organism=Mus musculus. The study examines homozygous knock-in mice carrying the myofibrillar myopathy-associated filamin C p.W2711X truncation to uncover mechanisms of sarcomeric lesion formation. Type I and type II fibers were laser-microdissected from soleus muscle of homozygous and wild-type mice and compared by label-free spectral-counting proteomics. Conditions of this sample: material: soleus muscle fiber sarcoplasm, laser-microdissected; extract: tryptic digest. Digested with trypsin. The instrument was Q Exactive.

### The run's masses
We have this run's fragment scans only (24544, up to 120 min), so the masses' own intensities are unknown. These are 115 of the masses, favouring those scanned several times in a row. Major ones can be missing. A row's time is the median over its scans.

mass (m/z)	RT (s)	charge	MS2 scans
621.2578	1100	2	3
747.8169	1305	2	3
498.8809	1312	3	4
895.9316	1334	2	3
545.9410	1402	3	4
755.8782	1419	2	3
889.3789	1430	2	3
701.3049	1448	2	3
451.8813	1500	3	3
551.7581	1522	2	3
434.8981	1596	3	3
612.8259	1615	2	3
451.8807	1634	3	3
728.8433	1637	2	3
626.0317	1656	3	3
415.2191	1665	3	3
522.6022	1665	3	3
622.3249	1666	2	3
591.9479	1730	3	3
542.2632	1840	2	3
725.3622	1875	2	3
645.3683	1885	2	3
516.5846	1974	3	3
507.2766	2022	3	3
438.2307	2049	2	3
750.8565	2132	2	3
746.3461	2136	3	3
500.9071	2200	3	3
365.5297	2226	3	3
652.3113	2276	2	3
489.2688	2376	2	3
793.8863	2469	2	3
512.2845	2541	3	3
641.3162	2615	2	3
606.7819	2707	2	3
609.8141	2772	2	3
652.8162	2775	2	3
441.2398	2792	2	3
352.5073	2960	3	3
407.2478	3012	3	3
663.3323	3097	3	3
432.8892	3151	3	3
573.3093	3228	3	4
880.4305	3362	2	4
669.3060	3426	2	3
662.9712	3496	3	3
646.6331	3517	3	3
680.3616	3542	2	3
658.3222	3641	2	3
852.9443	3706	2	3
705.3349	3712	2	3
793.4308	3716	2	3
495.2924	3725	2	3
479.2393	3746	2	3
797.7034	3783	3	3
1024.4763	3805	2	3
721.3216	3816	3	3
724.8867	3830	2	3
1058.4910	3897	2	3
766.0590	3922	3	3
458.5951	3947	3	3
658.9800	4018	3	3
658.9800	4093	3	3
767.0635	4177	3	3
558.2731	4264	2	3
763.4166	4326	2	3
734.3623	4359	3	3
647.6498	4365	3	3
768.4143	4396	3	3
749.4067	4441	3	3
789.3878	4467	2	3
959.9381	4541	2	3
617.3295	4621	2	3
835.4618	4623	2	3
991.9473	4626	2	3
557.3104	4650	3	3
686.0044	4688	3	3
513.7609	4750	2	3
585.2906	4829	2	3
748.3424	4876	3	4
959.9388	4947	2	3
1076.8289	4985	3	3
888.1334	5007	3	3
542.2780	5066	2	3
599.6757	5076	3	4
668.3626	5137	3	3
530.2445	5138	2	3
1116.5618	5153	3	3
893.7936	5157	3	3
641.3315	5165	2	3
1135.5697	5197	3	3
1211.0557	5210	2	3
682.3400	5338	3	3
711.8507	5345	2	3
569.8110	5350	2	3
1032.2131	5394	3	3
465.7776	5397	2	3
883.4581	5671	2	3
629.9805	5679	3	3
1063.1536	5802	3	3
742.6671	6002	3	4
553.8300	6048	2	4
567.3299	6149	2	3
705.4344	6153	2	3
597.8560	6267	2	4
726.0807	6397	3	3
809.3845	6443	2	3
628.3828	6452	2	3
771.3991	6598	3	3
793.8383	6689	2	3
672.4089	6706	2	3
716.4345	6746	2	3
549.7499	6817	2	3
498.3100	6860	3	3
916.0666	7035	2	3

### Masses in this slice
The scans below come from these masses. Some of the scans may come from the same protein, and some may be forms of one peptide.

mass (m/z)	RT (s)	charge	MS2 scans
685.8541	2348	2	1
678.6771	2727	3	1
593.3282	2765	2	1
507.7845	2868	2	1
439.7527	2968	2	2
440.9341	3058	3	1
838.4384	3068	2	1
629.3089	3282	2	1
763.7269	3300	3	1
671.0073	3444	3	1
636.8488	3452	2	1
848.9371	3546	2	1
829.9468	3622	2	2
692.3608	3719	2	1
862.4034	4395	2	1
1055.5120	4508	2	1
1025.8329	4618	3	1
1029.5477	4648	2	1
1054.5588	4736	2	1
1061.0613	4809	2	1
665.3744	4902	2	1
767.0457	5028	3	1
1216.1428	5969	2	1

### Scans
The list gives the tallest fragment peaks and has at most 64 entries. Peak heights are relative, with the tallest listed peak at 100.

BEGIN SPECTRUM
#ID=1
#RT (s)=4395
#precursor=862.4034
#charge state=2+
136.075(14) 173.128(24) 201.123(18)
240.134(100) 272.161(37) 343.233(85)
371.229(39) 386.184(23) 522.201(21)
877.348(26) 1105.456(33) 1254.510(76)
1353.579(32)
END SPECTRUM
Best match: VTGLVEGNEYEFHVM
Est. probability: 90%
Next best: -
From: Titin (Ttn, A2ASS6)
Peak labels: Y immonium = 136.075, a2 = 173.128, b2 = 201.123, b3-H2O = 240.134, int TGL = 272.161, a4 = 343.233, b4 = 371.229, y3 = 386.184, y10 = 1254.510, y11 = 1353.579

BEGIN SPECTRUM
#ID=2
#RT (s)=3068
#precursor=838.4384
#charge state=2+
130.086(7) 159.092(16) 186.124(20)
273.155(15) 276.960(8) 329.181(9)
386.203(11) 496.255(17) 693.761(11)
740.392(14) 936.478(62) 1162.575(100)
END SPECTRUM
Best match: AGISGKPEPTIEWYK
Est. probability: 90%
Next best: -
From: Titin (Ttn, A2ASS6)
Peak labels: y1-NH3 = 130.086, W immonium = 159.092, int GK = 186.124, int SGK = 273.155, b4 = 329.181, b5 = 386.203, y3 = 496.255, b8 = 740.392, y7 = 936.478, y9 = 1162.575

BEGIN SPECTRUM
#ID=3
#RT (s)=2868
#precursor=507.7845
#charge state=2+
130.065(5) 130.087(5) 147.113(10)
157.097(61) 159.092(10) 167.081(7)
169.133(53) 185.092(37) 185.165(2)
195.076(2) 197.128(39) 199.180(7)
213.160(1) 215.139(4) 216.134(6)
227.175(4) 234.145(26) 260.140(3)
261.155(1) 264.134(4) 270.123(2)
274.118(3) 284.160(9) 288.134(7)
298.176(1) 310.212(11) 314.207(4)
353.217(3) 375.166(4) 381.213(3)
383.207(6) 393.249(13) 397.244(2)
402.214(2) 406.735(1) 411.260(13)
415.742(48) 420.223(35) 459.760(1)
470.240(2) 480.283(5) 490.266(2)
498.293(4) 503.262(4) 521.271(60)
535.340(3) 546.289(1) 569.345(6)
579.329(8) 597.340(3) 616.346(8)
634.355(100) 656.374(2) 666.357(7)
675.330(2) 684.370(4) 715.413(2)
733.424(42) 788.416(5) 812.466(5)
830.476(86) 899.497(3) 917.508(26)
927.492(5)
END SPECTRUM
Best match: PSPVITWSK
Est. probability: 99%
Next best: -
From: Titin (Ttn, A2ASS6)
Peak labels: y1-NH3 = 130.087, y1 = 147.113, a2 = 157.097, W immonium = 159.092, b2-H2O = 167.081, int PV-CO = 169.133, b2 = 185.092, int VI-CO = 185.165, int PV = 197.128, int VI = 213.160, int IT = 215.139, y2-H2O = 216.134, y2 = 234.145, int TW-CO = 260.140, b3-H2O = 264.134, int TW-H2O = 270.123, int WS = 274.118, int SPV = 284.160, int TW = 288.134, int PVI = 310.212, int VIT = 314.207, a4 = 353.217, int TWS = 375.166, b4 = 381.213, int SPVI = 397.244, y3-H2O = 402.214, y7-H2O++ = 406.735, int PVIT = 411.260, y7++ = 415.742, y3 = 420.223, y4-H2O = 503.262, y4 = 521.271, int PVITW = 597.340, y5-H2O = 616.346, y5 = 634.355, int PVITWS = 684.370, y6-H2O = 715.413, y6 = 733.424, y7-H2O = 812.466, y7 = 830.476, y8-H2O = 899.497, y8 = 917.508

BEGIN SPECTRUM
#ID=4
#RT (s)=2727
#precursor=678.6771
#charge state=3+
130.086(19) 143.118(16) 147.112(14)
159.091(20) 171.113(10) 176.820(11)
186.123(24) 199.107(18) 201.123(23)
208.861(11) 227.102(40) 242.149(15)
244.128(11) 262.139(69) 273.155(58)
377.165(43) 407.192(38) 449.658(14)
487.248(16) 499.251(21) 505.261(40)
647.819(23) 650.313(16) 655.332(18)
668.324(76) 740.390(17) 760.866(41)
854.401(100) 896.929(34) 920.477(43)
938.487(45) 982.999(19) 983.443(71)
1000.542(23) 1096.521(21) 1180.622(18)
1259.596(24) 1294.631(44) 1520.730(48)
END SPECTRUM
Against scan 2, the neutral mass is about 358.15 Da heavier. Recurring here: scan 2's b8. Shifted by that mass: scan 2's y3 to 854.401 (y6 here), y7 to 1294.631 (y10 here), y9 to 1520.730 (y12 here).
Best match: AGISGKPEPTIEWYKDDK
Est. probability: 99%
Next best: -
From: Titin (Ttn, A2ASS6)
Peak labels: y1-NH3 = 130.086, int GI-CO = 143.118, y1 = 147.112, W immonium = 159.091, int GI = 171.113, int GK = 186.123, int PT = 199.107, int IS = 201.123, int PE = 227.102, b3 = 242.149, y2-H2O = 244.128, y2 = 262.139, int SGK = 273.155, y3 = 377.165, int YKD = 407.192, y4-H2O = 487.248, y4 = 505.261, y10++ = 647.819, y5-H2O = 650.313, y5 = 668.324, b8 = 740.390, y12++ = 760.866, y6 = 854.401, y15++ = 896.929, b10-H2O = 920.477, b10 = 938.487, y7 = 983.443, y8 = 1096.521, b12 = 1180.622, y10 = 1294.631, y12 = 1520.730

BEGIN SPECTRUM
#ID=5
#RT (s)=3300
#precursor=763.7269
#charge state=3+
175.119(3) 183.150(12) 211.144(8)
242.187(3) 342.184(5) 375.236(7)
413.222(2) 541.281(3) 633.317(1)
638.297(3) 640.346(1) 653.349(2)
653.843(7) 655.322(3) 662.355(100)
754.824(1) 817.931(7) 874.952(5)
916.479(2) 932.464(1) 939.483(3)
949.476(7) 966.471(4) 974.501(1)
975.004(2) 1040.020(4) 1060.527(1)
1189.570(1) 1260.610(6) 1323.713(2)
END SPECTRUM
Best match: PIMAQNPVDPPGRPEVTDVTR
Est. probability: 90%
Next best: -
From: Titin (Ttn, A2ASS6)
Peak labels: y1 = 175.119, a2 = 183.150, b2 = 211.144, b3 = 342.184, y3 = 375.236, b4 = 413.222, b5 = 541.281, b6-NH3 = 638.297, y12-H2O++ = 653.349, y12-NH3++ = 653.843, b6 = 655.322, y12++ = 662.355, y15++ = 817.931, y16++ = 874.952, y8 = 916.479, b9 = 966.471, y18++ = 974.501, y18++ 13C = 975.004, y19++ = 1040.020, y12 = 1323.713

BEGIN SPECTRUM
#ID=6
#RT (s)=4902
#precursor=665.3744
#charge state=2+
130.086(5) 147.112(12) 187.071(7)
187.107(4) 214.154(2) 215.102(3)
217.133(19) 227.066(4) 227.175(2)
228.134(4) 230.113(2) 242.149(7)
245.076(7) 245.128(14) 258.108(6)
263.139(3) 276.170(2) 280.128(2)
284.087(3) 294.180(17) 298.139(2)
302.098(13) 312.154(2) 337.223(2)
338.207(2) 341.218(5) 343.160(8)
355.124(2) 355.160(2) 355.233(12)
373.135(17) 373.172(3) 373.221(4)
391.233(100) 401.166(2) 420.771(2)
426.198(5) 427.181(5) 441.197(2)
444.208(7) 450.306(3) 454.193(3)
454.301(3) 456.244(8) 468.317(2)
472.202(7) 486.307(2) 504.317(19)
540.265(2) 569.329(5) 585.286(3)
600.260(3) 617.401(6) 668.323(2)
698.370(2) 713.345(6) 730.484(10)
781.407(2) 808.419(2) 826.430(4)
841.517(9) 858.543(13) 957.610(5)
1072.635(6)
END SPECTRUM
Best match: AGEDVQLLIPFK
Est. probability: 99%
Next best: -
From: Titin (Ttn, A2ASS6)
Peak labels: y1-NH3 = 130.086, y1 = 147.112, int GE = 187.071, int DV-CO = 187.107, int QL-CO = 214.154, int DV = 215.102, int PF-CO = 217.133, int ED-H2O = 227.066, int LL = 227.175, int VQ = 228.134, a3 = 230.113, int QL = 242.149, int ED = 245.076, int PF = 245.128, b3 = 258.108, y2-H2O = 276.170, int GED-H2O = 284.087, y2 = 294.180, int GED = 302.098, int VQL = 341.218, int DVQ = 343.160, b4-H2O = 355.124, int QLL = 355.233, b4 = 373.135, y3-H2O = 373.221, y3 = 391.233, int GEDV = 401.166, a5 = 444.208, b5-H2O = 454.193, int VQLL = 454.301, int DVQL = 456.244, int QLLI = 468.317, b5 = 472.202, y4-H2O = 486.307, y4 = 504.317, b6 = 600.260, y5 = 617.401, b7 = 713.345, y6 = 730.484, b8-H2O = 808.419, b8 = 826.430, y7-NH3 = 841.517, y7 = 858.543, y8 = 957.610, y9 = 1072.635

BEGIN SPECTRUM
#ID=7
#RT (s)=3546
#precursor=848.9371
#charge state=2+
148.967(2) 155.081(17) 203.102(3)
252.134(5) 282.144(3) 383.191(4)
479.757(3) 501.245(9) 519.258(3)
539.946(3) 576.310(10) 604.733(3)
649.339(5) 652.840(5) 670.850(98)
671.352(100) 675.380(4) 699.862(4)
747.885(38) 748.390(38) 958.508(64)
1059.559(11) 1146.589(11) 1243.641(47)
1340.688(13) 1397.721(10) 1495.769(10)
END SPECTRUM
Best match: TTPGPPSTPWVSNVTR
Est. probability: 99%
Next best: -
From: Titin (Ttn, A2ASS6)
Peak labels: int PG = 155.081, b2 = 203.102, int PGP = 252.134, b3-H2O = 282.144, int PPST = 383.191, y8++ = 479.757, y5 = 576.310, y12++ = 670.850, y12++ 13C = 671.352, y6 = 675.380, y14++ = 747.885, y14++ 13C = 748.390, y8 = 958.508, y9 = 1059.559, y10 = 1146.589, y11 = 1243.641, y12 = 1340.688, y13 = 1397.721

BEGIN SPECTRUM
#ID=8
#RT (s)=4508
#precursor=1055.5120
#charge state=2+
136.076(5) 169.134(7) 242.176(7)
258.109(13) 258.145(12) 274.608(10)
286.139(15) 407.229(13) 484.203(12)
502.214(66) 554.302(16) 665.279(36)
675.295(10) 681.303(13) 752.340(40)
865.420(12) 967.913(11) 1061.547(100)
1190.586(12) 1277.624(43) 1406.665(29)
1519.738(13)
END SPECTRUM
Best match: YGIGEALESEPVIAC(cam)NPYK
Est. probability: 99%
Next best: -
From: Titin (Ttn, A2ASS6)
Peak labels: Y immonium = 136.076, int GEA = 258.109, y3 = 407.229, y5 = 681.303, y6 = 752.340, y7 = 865.420, y9 = 1061.547, y10 = 1190.586, y11 = 1277.624, y12 = 1406.665, y13 = 1519.738

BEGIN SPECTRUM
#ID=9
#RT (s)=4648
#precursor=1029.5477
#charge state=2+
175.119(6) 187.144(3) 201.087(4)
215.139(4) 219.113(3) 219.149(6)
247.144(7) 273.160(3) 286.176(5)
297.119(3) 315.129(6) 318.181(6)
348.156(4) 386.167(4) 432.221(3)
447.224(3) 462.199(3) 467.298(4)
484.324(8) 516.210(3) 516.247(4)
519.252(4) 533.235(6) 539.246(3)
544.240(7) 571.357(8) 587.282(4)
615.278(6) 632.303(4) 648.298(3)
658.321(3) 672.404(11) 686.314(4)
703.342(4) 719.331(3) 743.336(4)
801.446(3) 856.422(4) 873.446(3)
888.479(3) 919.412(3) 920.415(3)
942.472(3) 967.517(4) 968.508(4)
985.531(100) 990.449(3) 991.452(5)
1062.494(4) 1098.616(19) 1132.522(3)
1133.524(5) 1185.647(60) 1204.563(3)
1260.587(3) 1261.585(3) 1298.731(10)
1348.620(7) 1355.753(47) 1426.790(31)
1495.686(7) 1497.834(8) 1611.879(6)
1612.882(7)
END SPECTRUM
Best match: VFAENAAGLSLPSETSPLVR
Est. probability: 99%
Next best: -
From: Titin (Ttn, A2ASS6)
Peak labels: y1 = 175.119, int AE = 201.087, int FA = 219.113, a2 = 219.149, b2 = 247.144, int AEN-H2O = 297.119, int AEN = 315.129, b3 = 318.181, int FAE = 348.156, int AENA = 386.167, b4 = 447.224, int FAEN = 462.199, y4-NH3 = 467.298, y4 = 484.324, b5-NH3 = 544.240, y5 = 571.357, b6-NH3 = 615.278, b6 = 632.303, y6 = 672.404, b7-NH3 = 686.314, b7 = 703.342, b8-NH3 = 743.336, y7 = 801.446, b9-NH3 = 856.422, b9 = 873.446, y8 = 888.479, b10-H2O = 942.472, y9-H2O = 967.517, y9-NH3 = 968.508, y9 = 985.531, y10 = 1098.616, y11 = 1185.647, y12 = 1298.731, y13 = 1355.753, y14 = 1426.790, y15 = 1497.834, y16 = 1611.879, y16 13C = 1612.882
Likely also present: TLAYLFSGAAAAAEAESGGGGGK/2 at m/z 1028.50, with b2 = 215.139, b3 = 286.176, y6 = 432.221, y7 = 519.252, y8 = 648.298, y9 = 719.331, y11 = 919.412, y12 = 990.449, y14 = 1132.522, y16 = 1260.587

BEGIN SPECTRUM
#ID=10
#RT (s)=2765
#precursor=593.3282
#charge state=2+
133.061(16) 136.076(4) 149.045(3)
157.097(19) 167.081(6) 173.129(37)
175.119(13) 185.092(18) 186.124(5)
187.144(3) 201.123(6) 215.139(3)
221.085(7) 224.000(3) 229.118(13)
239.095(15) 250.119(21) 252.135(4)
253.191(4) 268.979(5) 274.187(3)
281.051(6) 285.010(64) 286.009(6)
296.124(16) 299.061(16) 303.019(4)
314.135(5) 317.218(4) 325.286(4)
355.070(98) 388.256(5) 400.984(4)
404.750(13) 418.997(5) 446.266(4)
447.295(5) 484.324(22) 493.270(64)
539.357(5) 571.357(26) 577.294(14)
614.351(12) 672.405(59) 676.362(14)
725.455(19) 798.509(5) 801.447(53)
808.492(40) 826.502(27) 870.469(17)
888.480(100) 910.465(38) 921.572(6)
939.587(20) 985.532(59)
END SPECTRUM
Relative to scan 9, this peptide measures about 872.44 Da lighter. The peaks in common include scan 9's y1, y4, y5, y6, y7, y8 and y9.
Best match: SLPSETSPLVR
Est. probability: 99%
Next best: -
From: Titin (Ttn, A2ASS6)
Peak labels: int PS-CO = 157.097, int PS-H2O = 167.081, a2 = 173.129, y1 = 175.119, int PS = 185.092, b2 = 201.123, y2 = 274.187, int PSE-H2O = 296.124, int PSE = 314.135, y4 = 484.324, y9++ = 493.270, y5 = 571.357, y6 = 672.405, y7 = 801.447, y8-H2O = 870.469, y8 = 888.480, y9 = 985.532

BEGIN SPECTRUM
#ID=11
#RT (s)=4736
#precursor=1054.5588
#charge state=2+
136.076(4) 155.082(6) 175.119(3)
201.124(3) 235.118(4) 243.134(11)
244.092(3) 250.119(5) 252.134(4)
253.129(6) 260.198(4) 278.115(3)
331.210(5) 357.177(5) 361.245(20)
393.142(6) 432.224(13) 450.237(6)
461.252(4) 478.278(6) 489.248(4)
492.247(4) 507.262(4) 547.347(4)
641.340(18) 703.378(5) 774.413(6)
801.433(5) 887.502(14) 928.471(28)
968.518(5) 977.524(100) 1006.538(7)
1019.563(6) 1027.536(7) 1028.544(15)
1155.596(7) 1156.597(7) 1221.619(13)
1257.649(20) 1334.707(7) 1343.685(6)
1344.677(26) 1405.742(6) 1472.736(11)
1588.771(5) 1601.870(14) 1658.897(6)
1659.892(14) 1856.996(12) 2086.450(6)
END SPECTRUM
Best match: PGPPTGPVAISDITEESVTLK
Est. probability: 99%
Next best: -
From: Titin (Ttn, A2ASS6)
Peak labels: b2 = 155.082, int IS = 201.124, b3 = 252.134, y2 = 260.198, y3 = 361.245, b5-H2O = 432.224, b5 = 450.237, b6-H2O = 489.248, b6 = 507.262, y5 = 547.347, b8 = 703.378, b9 = 774.413, y15++ = 801.433, b10 = 887.502, y19-H2O++ = 968.518, y19++ = 977.524, y9 = 1019.563, y11 = 1221.619, y12 = 1334.707, y13 = 1405.742, y15 = 1601.870, y16 = 1658.897, y18 = 1856.996

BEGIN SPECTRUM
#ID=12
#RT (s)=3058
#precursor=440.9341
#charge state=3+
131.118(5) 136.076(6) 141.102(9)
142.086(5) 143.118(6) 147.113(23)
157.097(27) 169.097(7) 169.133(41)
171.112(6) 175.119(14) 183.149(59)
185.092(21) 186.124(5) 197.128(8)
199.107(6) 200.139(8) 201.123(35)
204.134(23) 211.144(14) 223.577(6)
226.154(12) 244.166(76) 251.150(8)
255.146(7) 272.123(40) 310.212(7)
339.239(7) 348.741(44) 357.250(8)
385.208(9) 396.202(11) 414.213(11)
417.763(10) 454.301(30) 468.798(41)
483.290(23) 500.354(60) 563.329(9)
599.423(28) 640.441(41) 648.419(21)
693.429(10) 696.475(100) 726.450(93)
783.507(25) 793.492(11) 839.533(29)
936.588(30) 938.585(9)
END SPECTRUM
Best match: (cam)-VDIPISGKPLPK
Est. probability: 85%
Next best: -
From: Titin (Ttn, A2ASS6)
Peak labels: y1 = 147.113, b1 = 157.097, y2-H2O = 226.154, y2 = 244.166, b2 = 272.123, y3-H2O = 339.239, y3 = 357.250, b3 = 385.208, y4 = 454.301, y9++ = 468.798, int PISGK = 483.290, y7 = 726.450, y8 = 839.533, y9 = 936.588

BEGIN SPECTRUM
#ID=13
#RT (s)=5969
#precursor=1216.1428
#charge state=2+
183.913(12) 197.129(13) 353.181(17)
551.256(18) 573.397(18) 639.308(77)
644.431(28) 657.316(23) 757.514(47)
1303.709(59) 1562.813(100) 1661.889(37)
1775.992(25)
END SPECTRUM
Best match: ELQTNALVC(cam)VENSTDLASILIK
Est. probability: 90%
Next best: -
From: Titin (Ttn, A2ASS6)
Peak labels: b3-H2O = 353.181, y5 = 573.397, b6-H2O = 639.308, y6 = 644.431, b6 = 657.316, y7 = 757.514, y12 = 1303.709, y14 = 1562.813, y15 = 1661.889

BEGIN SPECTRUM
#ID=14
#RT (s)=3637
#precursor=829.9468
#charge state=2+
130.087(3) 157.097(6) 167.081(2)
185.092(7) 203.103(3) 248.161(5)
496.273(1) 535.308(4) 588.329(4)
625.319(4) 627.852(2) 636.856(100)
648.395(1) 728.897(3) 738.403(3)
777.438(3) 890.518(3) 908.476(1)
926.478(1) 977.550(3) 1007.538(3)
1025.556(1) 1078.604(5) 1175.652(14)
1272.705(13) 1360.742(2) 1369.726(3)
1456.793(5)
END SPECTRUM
Best match: TTPSPPTSLEITSVTK
Est. probability: 99%
Next best: -
From: Titin (Ttn, A2ASS6)
Peak labels: y1-NH3 = 130.087, b2-H2O = 185.092, b2 = 203.103, y2 = 248.161, int PPTSL = 496.273, y5 = 535.308, y11++ = 588.329, int PPTSLE = 625.319, y12-H2O++ = 627.852, y12++ = 636.856, y6 = 648.395, y14++ = 728.897, y7 = 777.438, y8 = 890.518, y9 = 977.550, y10 = 1078.604, y11 = 1175.652, y12 = 1272.705, y14 = 1456.793

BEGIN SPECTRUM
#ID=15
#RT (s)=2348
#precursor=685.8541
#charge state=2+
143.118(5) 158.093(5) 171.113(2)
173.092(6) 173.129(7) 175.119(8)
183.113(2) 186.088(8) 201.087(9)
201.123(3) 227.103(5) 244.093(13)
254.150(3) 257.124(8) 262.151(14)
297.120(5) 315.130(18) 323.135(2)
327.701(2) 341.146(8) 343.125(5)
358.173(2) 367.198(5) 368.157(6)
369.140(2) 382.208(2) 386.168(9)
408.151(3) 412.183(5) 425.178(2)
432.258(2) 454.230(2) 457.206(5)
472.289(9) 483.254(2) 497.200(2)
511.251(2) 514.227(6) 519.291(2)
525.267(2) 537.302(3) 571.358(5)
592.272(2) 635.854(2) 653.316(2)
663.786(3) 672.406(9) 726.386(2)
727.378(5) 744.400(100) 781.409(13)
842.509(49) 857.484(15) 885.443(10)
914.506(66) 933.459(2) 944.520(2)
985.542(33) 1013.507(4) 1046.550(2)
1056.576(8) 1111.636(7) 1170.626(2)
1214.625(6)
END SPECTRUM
Best match: AENAAGIGPASGISR
Est. probability: 99%
Next best: -
From: Titin (Ttn, A2ASS6)
Peak labels: int GI-CO = 143.118, y1-NH3 = 158.093, int GI = 171.113, a2 = 173.092, int IS-CO = 173.129, y1 = 175.119, int IS-H2O = 183.113, int NA = 186.088, b2 = 201.087, int IS = 201.123, int EN = 244.093, int NAA = 257.124, y2 = 262.151, b3-H2O = 297.120, b3 = 315.130, a4 = 358.173, b4-H2O = 368.157, b4-NH3 = 369.140, b4 = 386.168, y4 = 432.258, b5 = 457.206, b6-NH3 = 497.200, b6 = 514.227, y5 = 519.291, y8-H2O = 726.386, y8-NH3 = 727.378, y8 = 744.400, y9 = 857.484, y10 = 914.506, y11 = 985.542, y12 = 1056.576, y13 = 1170.626

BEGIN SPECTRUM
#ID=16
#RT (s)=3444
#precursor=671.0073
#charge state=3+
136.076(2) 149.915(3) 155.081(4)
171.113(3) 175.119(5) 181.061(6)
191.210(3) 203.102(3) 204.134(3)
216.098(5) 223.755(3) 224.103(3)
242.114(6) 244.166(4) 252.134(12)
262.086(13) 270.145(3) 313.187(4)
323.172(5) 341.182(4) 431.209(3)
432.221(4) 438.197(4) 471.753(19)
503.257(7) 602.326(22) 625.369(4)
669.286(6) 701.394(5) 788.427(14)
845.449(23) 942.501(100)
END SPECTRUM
Best match: NTEGVGEPATIPGSVVAQER
Est. probability: 90%
Next best: -
From: Titin (Ttn, A2ASS6)
Peak labels: int PG = 155.081, int VA = 171.113, y1 = 175.119, b2 = 216.098, int PGS-H2O = 224.103, int PGS = 242.114, y4++ = 252.134, int PAT = 270.145, int PGSV = 341.182, y3 = 432.221, y9++ = 471.753, y4 = 503.257, y5 = 602.326, b7-H2O = 669.286, y6 = 701.394, y7 = 788.427, y8 = 845.449, y9 = 942.501

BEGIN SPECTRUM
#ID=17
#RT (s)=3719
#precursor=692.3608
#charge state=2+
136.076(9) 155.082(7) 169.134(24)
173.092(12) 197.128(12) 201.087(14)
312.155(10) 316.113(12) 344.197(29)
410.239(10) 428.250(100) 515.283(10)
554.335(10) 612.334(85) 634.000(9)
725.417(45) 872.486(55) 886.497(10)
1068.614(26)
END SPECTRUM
Best match: AEDPVFLPSPPSK
Est. probability: 99%
Next best: -
From: Titin (Ttn, A2ASS6)
Peak labels: int PV-CO = 169.134, a2 = 173.092, int PV = 197.128, b2 = 201.087, int DPV = 312.155, b3 = 316.113, int PVF = 344.197, y4-H2O = 410.239, y4 = 428.250, y5 = 515.283, int PVFLP = 554.335, y6 = 612.334, y7 = 725.417, y8 = 872.486, y10 = 1068.614

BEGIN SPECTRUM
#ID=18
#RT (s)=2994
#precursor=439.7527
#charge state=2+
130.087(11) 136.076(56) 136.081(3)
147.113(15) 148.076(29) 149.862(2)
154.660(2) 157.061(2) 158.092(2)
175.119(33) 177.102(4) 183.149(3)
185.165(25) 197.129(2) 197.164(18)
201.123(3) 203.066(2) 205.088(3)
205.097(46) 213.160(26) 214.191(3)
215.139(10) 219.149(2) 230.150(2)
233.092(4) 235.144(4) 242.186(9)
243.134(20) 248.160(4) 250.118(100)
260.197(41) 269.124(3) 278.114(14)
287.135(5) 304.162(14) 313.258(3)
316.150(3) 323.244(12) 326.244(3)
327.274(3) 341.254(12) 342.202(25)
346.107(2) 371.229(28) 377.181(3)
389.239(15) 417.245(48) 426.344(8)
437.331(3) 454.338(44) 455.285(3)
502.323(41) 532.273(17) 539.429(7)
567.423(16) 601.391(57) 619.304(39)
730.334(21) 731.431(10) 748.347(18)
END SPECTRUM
Best match: (cam)-GYVIELK
Est. probability: 75%
Next best: -
From: Titin (Ttn, A2ASS6), if the peptide is right
Peak labels: y1-NH3 = 130.087, Y immonium = 136.076, y1 = 147.113, int VI-CO = 185.165, int VI = 213.160, int IE-CO = 215.139, y2-H2O = 242.186, int IE = 243.134, a2 = 250.118, y2 = 260.197, b2 = 278.114, int VIE = 342.202, y3-H2O = 371.229, b3 = 377.181, y3 = 389.239, int VIEL = 455.285, y4 = 502.323, y5 = 601.391, b5 = 619.304

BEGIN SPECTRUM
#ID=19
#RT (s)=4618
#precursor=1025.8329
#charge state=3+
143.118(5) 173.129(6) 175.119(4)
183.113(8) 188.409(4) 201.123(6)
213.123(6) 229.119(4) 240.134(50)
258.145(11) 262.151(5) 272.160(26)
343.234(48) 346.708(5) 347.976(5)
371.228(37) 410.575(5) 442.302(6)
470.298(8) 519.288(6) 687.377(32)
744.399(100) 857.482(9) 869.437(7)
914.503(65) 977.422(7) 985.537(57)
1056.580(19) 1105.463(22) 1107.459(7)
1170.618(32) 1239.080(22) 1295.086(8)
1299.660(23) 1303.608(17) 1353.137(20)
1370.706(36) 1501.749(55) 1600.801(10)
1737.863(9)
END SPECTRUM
Against scan 1, the neutral mass is about 1351.68 Da heavier. The peaks in common include scan 1's b2 and b4. Moved by the same mass: that scan's y3 to 1737.863 (y18 here).
Best match: VTGLVEGNEYEFHVMAENAAGIGPASGISR
Est. probability: 99%
Next best: -
From: Titin (Ttn, A2ASS6)
Peak labels: a2 = 173.129, y1 = 175.119, b2-H2O = 183.113, b2 = 201.123, int VE = 229.119, b3-H2O = 240.134, b3 = 258.145, y2 = 262.151, int TGL = 272.160, a4 = 343.234, b4 = 371.228, a5 = 442.302, b5 = 470.298, y5 = 519.288, y7 = 687.377, y8 = 744.399, y9 = 857.482, y18++ = 869.437, y10 = 914.503, y11 = 985.537, y12 = 1056.580, y13 = 1170.618, y24++ = 1239.080, y25-NH3++ = 1295.086, y14 = 1299.660, y25++ = 1303.608, y26++ = 1353.137, y15 = 1370.706, y16 = 1501.749, y17 = 1600.801, y18 = 1737.863

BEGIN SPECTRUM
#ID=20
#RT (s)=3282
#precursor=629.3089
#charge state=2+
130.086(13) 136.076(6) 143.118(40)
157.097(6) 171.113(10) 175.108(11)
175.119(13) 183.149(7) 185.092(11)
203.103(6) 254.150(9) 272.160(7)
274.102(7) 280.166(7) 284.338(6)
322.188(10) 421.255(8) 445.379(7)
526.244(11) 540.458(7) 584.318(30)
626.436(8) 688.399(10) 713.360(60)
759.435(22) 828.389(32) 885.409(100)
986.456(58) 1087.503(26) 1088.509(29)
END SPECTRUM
Best match: GLTTGDEYVFR
Est. probability: 99%
Next best: -
From: Titin (Ttn, A2ASS6)
Peak labels: Y immonium = 136.076, a2 = 143.118, b2 = 171.113, int TT-CO = 175.108, y1 = 175.119, int TT-H2O = 185.092, int TT = 203.103, b3-H2O = 254.150, b3 = 272.160, int TGD = 274.102, y2 = 322.188, y3 = 421.255, y4 = 584.318, y5 = 713.360, y6 = 828.389, y7 = 885.409, y8 = 986.456, y9 = 1087.503, y9 13C = 1088.509

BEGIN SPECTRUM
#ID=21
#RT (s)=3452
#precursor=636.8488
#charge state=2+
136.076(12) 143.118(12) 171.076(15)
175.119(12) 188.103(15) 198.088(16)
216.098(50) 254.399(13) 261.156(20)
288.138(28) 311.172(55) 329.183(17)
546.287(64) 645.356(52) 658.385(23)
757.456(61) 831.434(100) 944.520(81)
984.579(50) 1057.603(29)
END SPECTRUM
Best match: NTILWVK(fo)ENK
Est. probability: 90%
Next best: -
From: Titin (Ttn, A2ASS6)
Peak labels: a2 = 188.103, b2-H2O = 198.088, b2 = 216.098, y2 = 261.156, b3-H2O = 311.172, b3 = 329.183, y4 = 546.287, y5 = 645.356, y6 = 831.434, y7 = 944.520, y8 = 1057.603

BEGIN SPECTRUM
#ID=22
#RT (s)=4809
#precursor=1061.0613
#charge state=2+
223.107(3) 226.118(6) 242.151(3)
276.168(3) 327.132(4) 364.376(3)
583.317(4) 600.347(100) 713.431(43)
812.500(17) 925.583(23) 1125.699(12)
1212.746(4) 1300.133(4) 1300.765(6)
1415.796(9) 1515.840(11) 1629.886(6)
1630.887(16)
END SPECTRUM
Best match: YSIQNTDSSSLLVIPQVTR
Est. probability: 99%
Next best: -
From: Titin (Ttn, A2ASS6)
Peak labels: a2 = 223.107, int PQ = 226.118, int IQ = 242.151, y2 = 276.168, y5-NH3 = 583.317, y5 = 600.347, y6 = 713.431, y7 = 812.500, y8 = 925.583, y10 = 1125.699, y14 = 1515.840, y15 = 1629.886

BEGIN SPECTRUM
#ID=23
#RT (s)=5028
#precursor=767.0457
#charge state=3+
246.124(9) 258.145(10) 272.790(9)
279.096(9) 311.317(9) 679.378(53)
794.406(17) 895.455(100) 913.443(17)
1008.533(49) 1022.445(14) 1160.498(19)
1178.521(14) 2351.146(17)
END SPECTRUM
Best match: SWTKPDFDGGSIITDYLVER
Est. probability: 90%
Next best: -
From: Titin (Ttn, A2ASS6)
Peak labels: a2 = 246.124, int GSI = 258.145, int DY = 279.096, y5 = 679.378, y6 = 794.406, y7 = 895.455, y8 = 1008.533, b11-H2O = 1160.498, b11 = 1178.521

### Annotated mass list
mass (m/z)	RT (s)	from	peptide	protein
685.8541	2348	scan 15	AENAAGIGPASGISR	Ttn
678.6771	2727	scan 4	AGISGKPEPTIEWYKDDK	Ttn
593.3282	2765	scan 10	SLPSETSPLVR	Ttn
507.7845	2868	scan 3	PSPVITWSK	Ttn
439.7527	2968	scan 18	(cam)-GYVIELK (uncertain)	Ttn, if the peptide is right
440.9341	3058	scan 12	(cam)-VDIPISGKPLPK	Ttn
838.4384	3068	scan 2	AGISGKPEPTIEWYK	Ttn
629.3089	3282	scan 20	GLTTGDEYVFR	Ttn
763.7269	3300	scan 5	PIMAQNPVDPPGRPEVTDVTR	Ttn
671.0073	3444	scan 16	NTEGVGEPATIPGSVVAQER	Ttn
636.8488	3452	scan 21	NTILWVK(fo)ENK	Ttn
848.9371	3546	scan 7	TTPGPPSTPWVSNVTR	Ttn
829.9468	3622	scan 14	TTPSPPTSLEITSVTK	Ttn
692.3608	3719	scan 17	AEDPVFLPSPPSK	Ttn
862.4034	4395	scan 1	VTGLVEGNEYEFHVM	Ttn
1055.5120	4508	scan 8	YGIGEALESEPVIAC(cam)NPYK	Ttn
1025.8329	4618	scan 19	VTGLVEGNEYEFHVMAENAAGIGPASGISR	Ttn
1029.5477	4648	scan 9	VFAENAAGLSLPSETSPLVR	Ttn
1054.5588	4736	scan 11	PGPPTGPVAISDITEESVTLK	Ttn
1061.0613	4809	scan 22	YSIQNTDSSSLLVIPQVTR	Ttn
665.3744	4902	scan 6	AGEDVQLLIPFK	Ttn
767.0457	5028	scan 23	SWTKPDFDGGSIITDYLVER	Ttn
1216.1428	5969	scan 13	ELQTNALVC(cam)VENSTDLASILIK	Ttn

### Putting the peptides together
- Scans 1, 2, 3, 4, 5, 6, 7, 8, 9, 10, 11, 12, 13, 14, 15, 16, 17, 19, 20, 21, 22 and 23: 22 peptides of Titin (Ttn, A2ASS6). These scans cover residues 26671-26689, 26871-26890, 27770-27785, 27846-27878, 27935-27945, 28285-28296, 28359-28379, 28457-28472, 28683-28722, 29074-29085, 29107-29125, 29271-29290, 30003-30032, 30672-30681, 30721-30741 and 31263-31271 of its 35213 residues. Scan 18 may belong here too.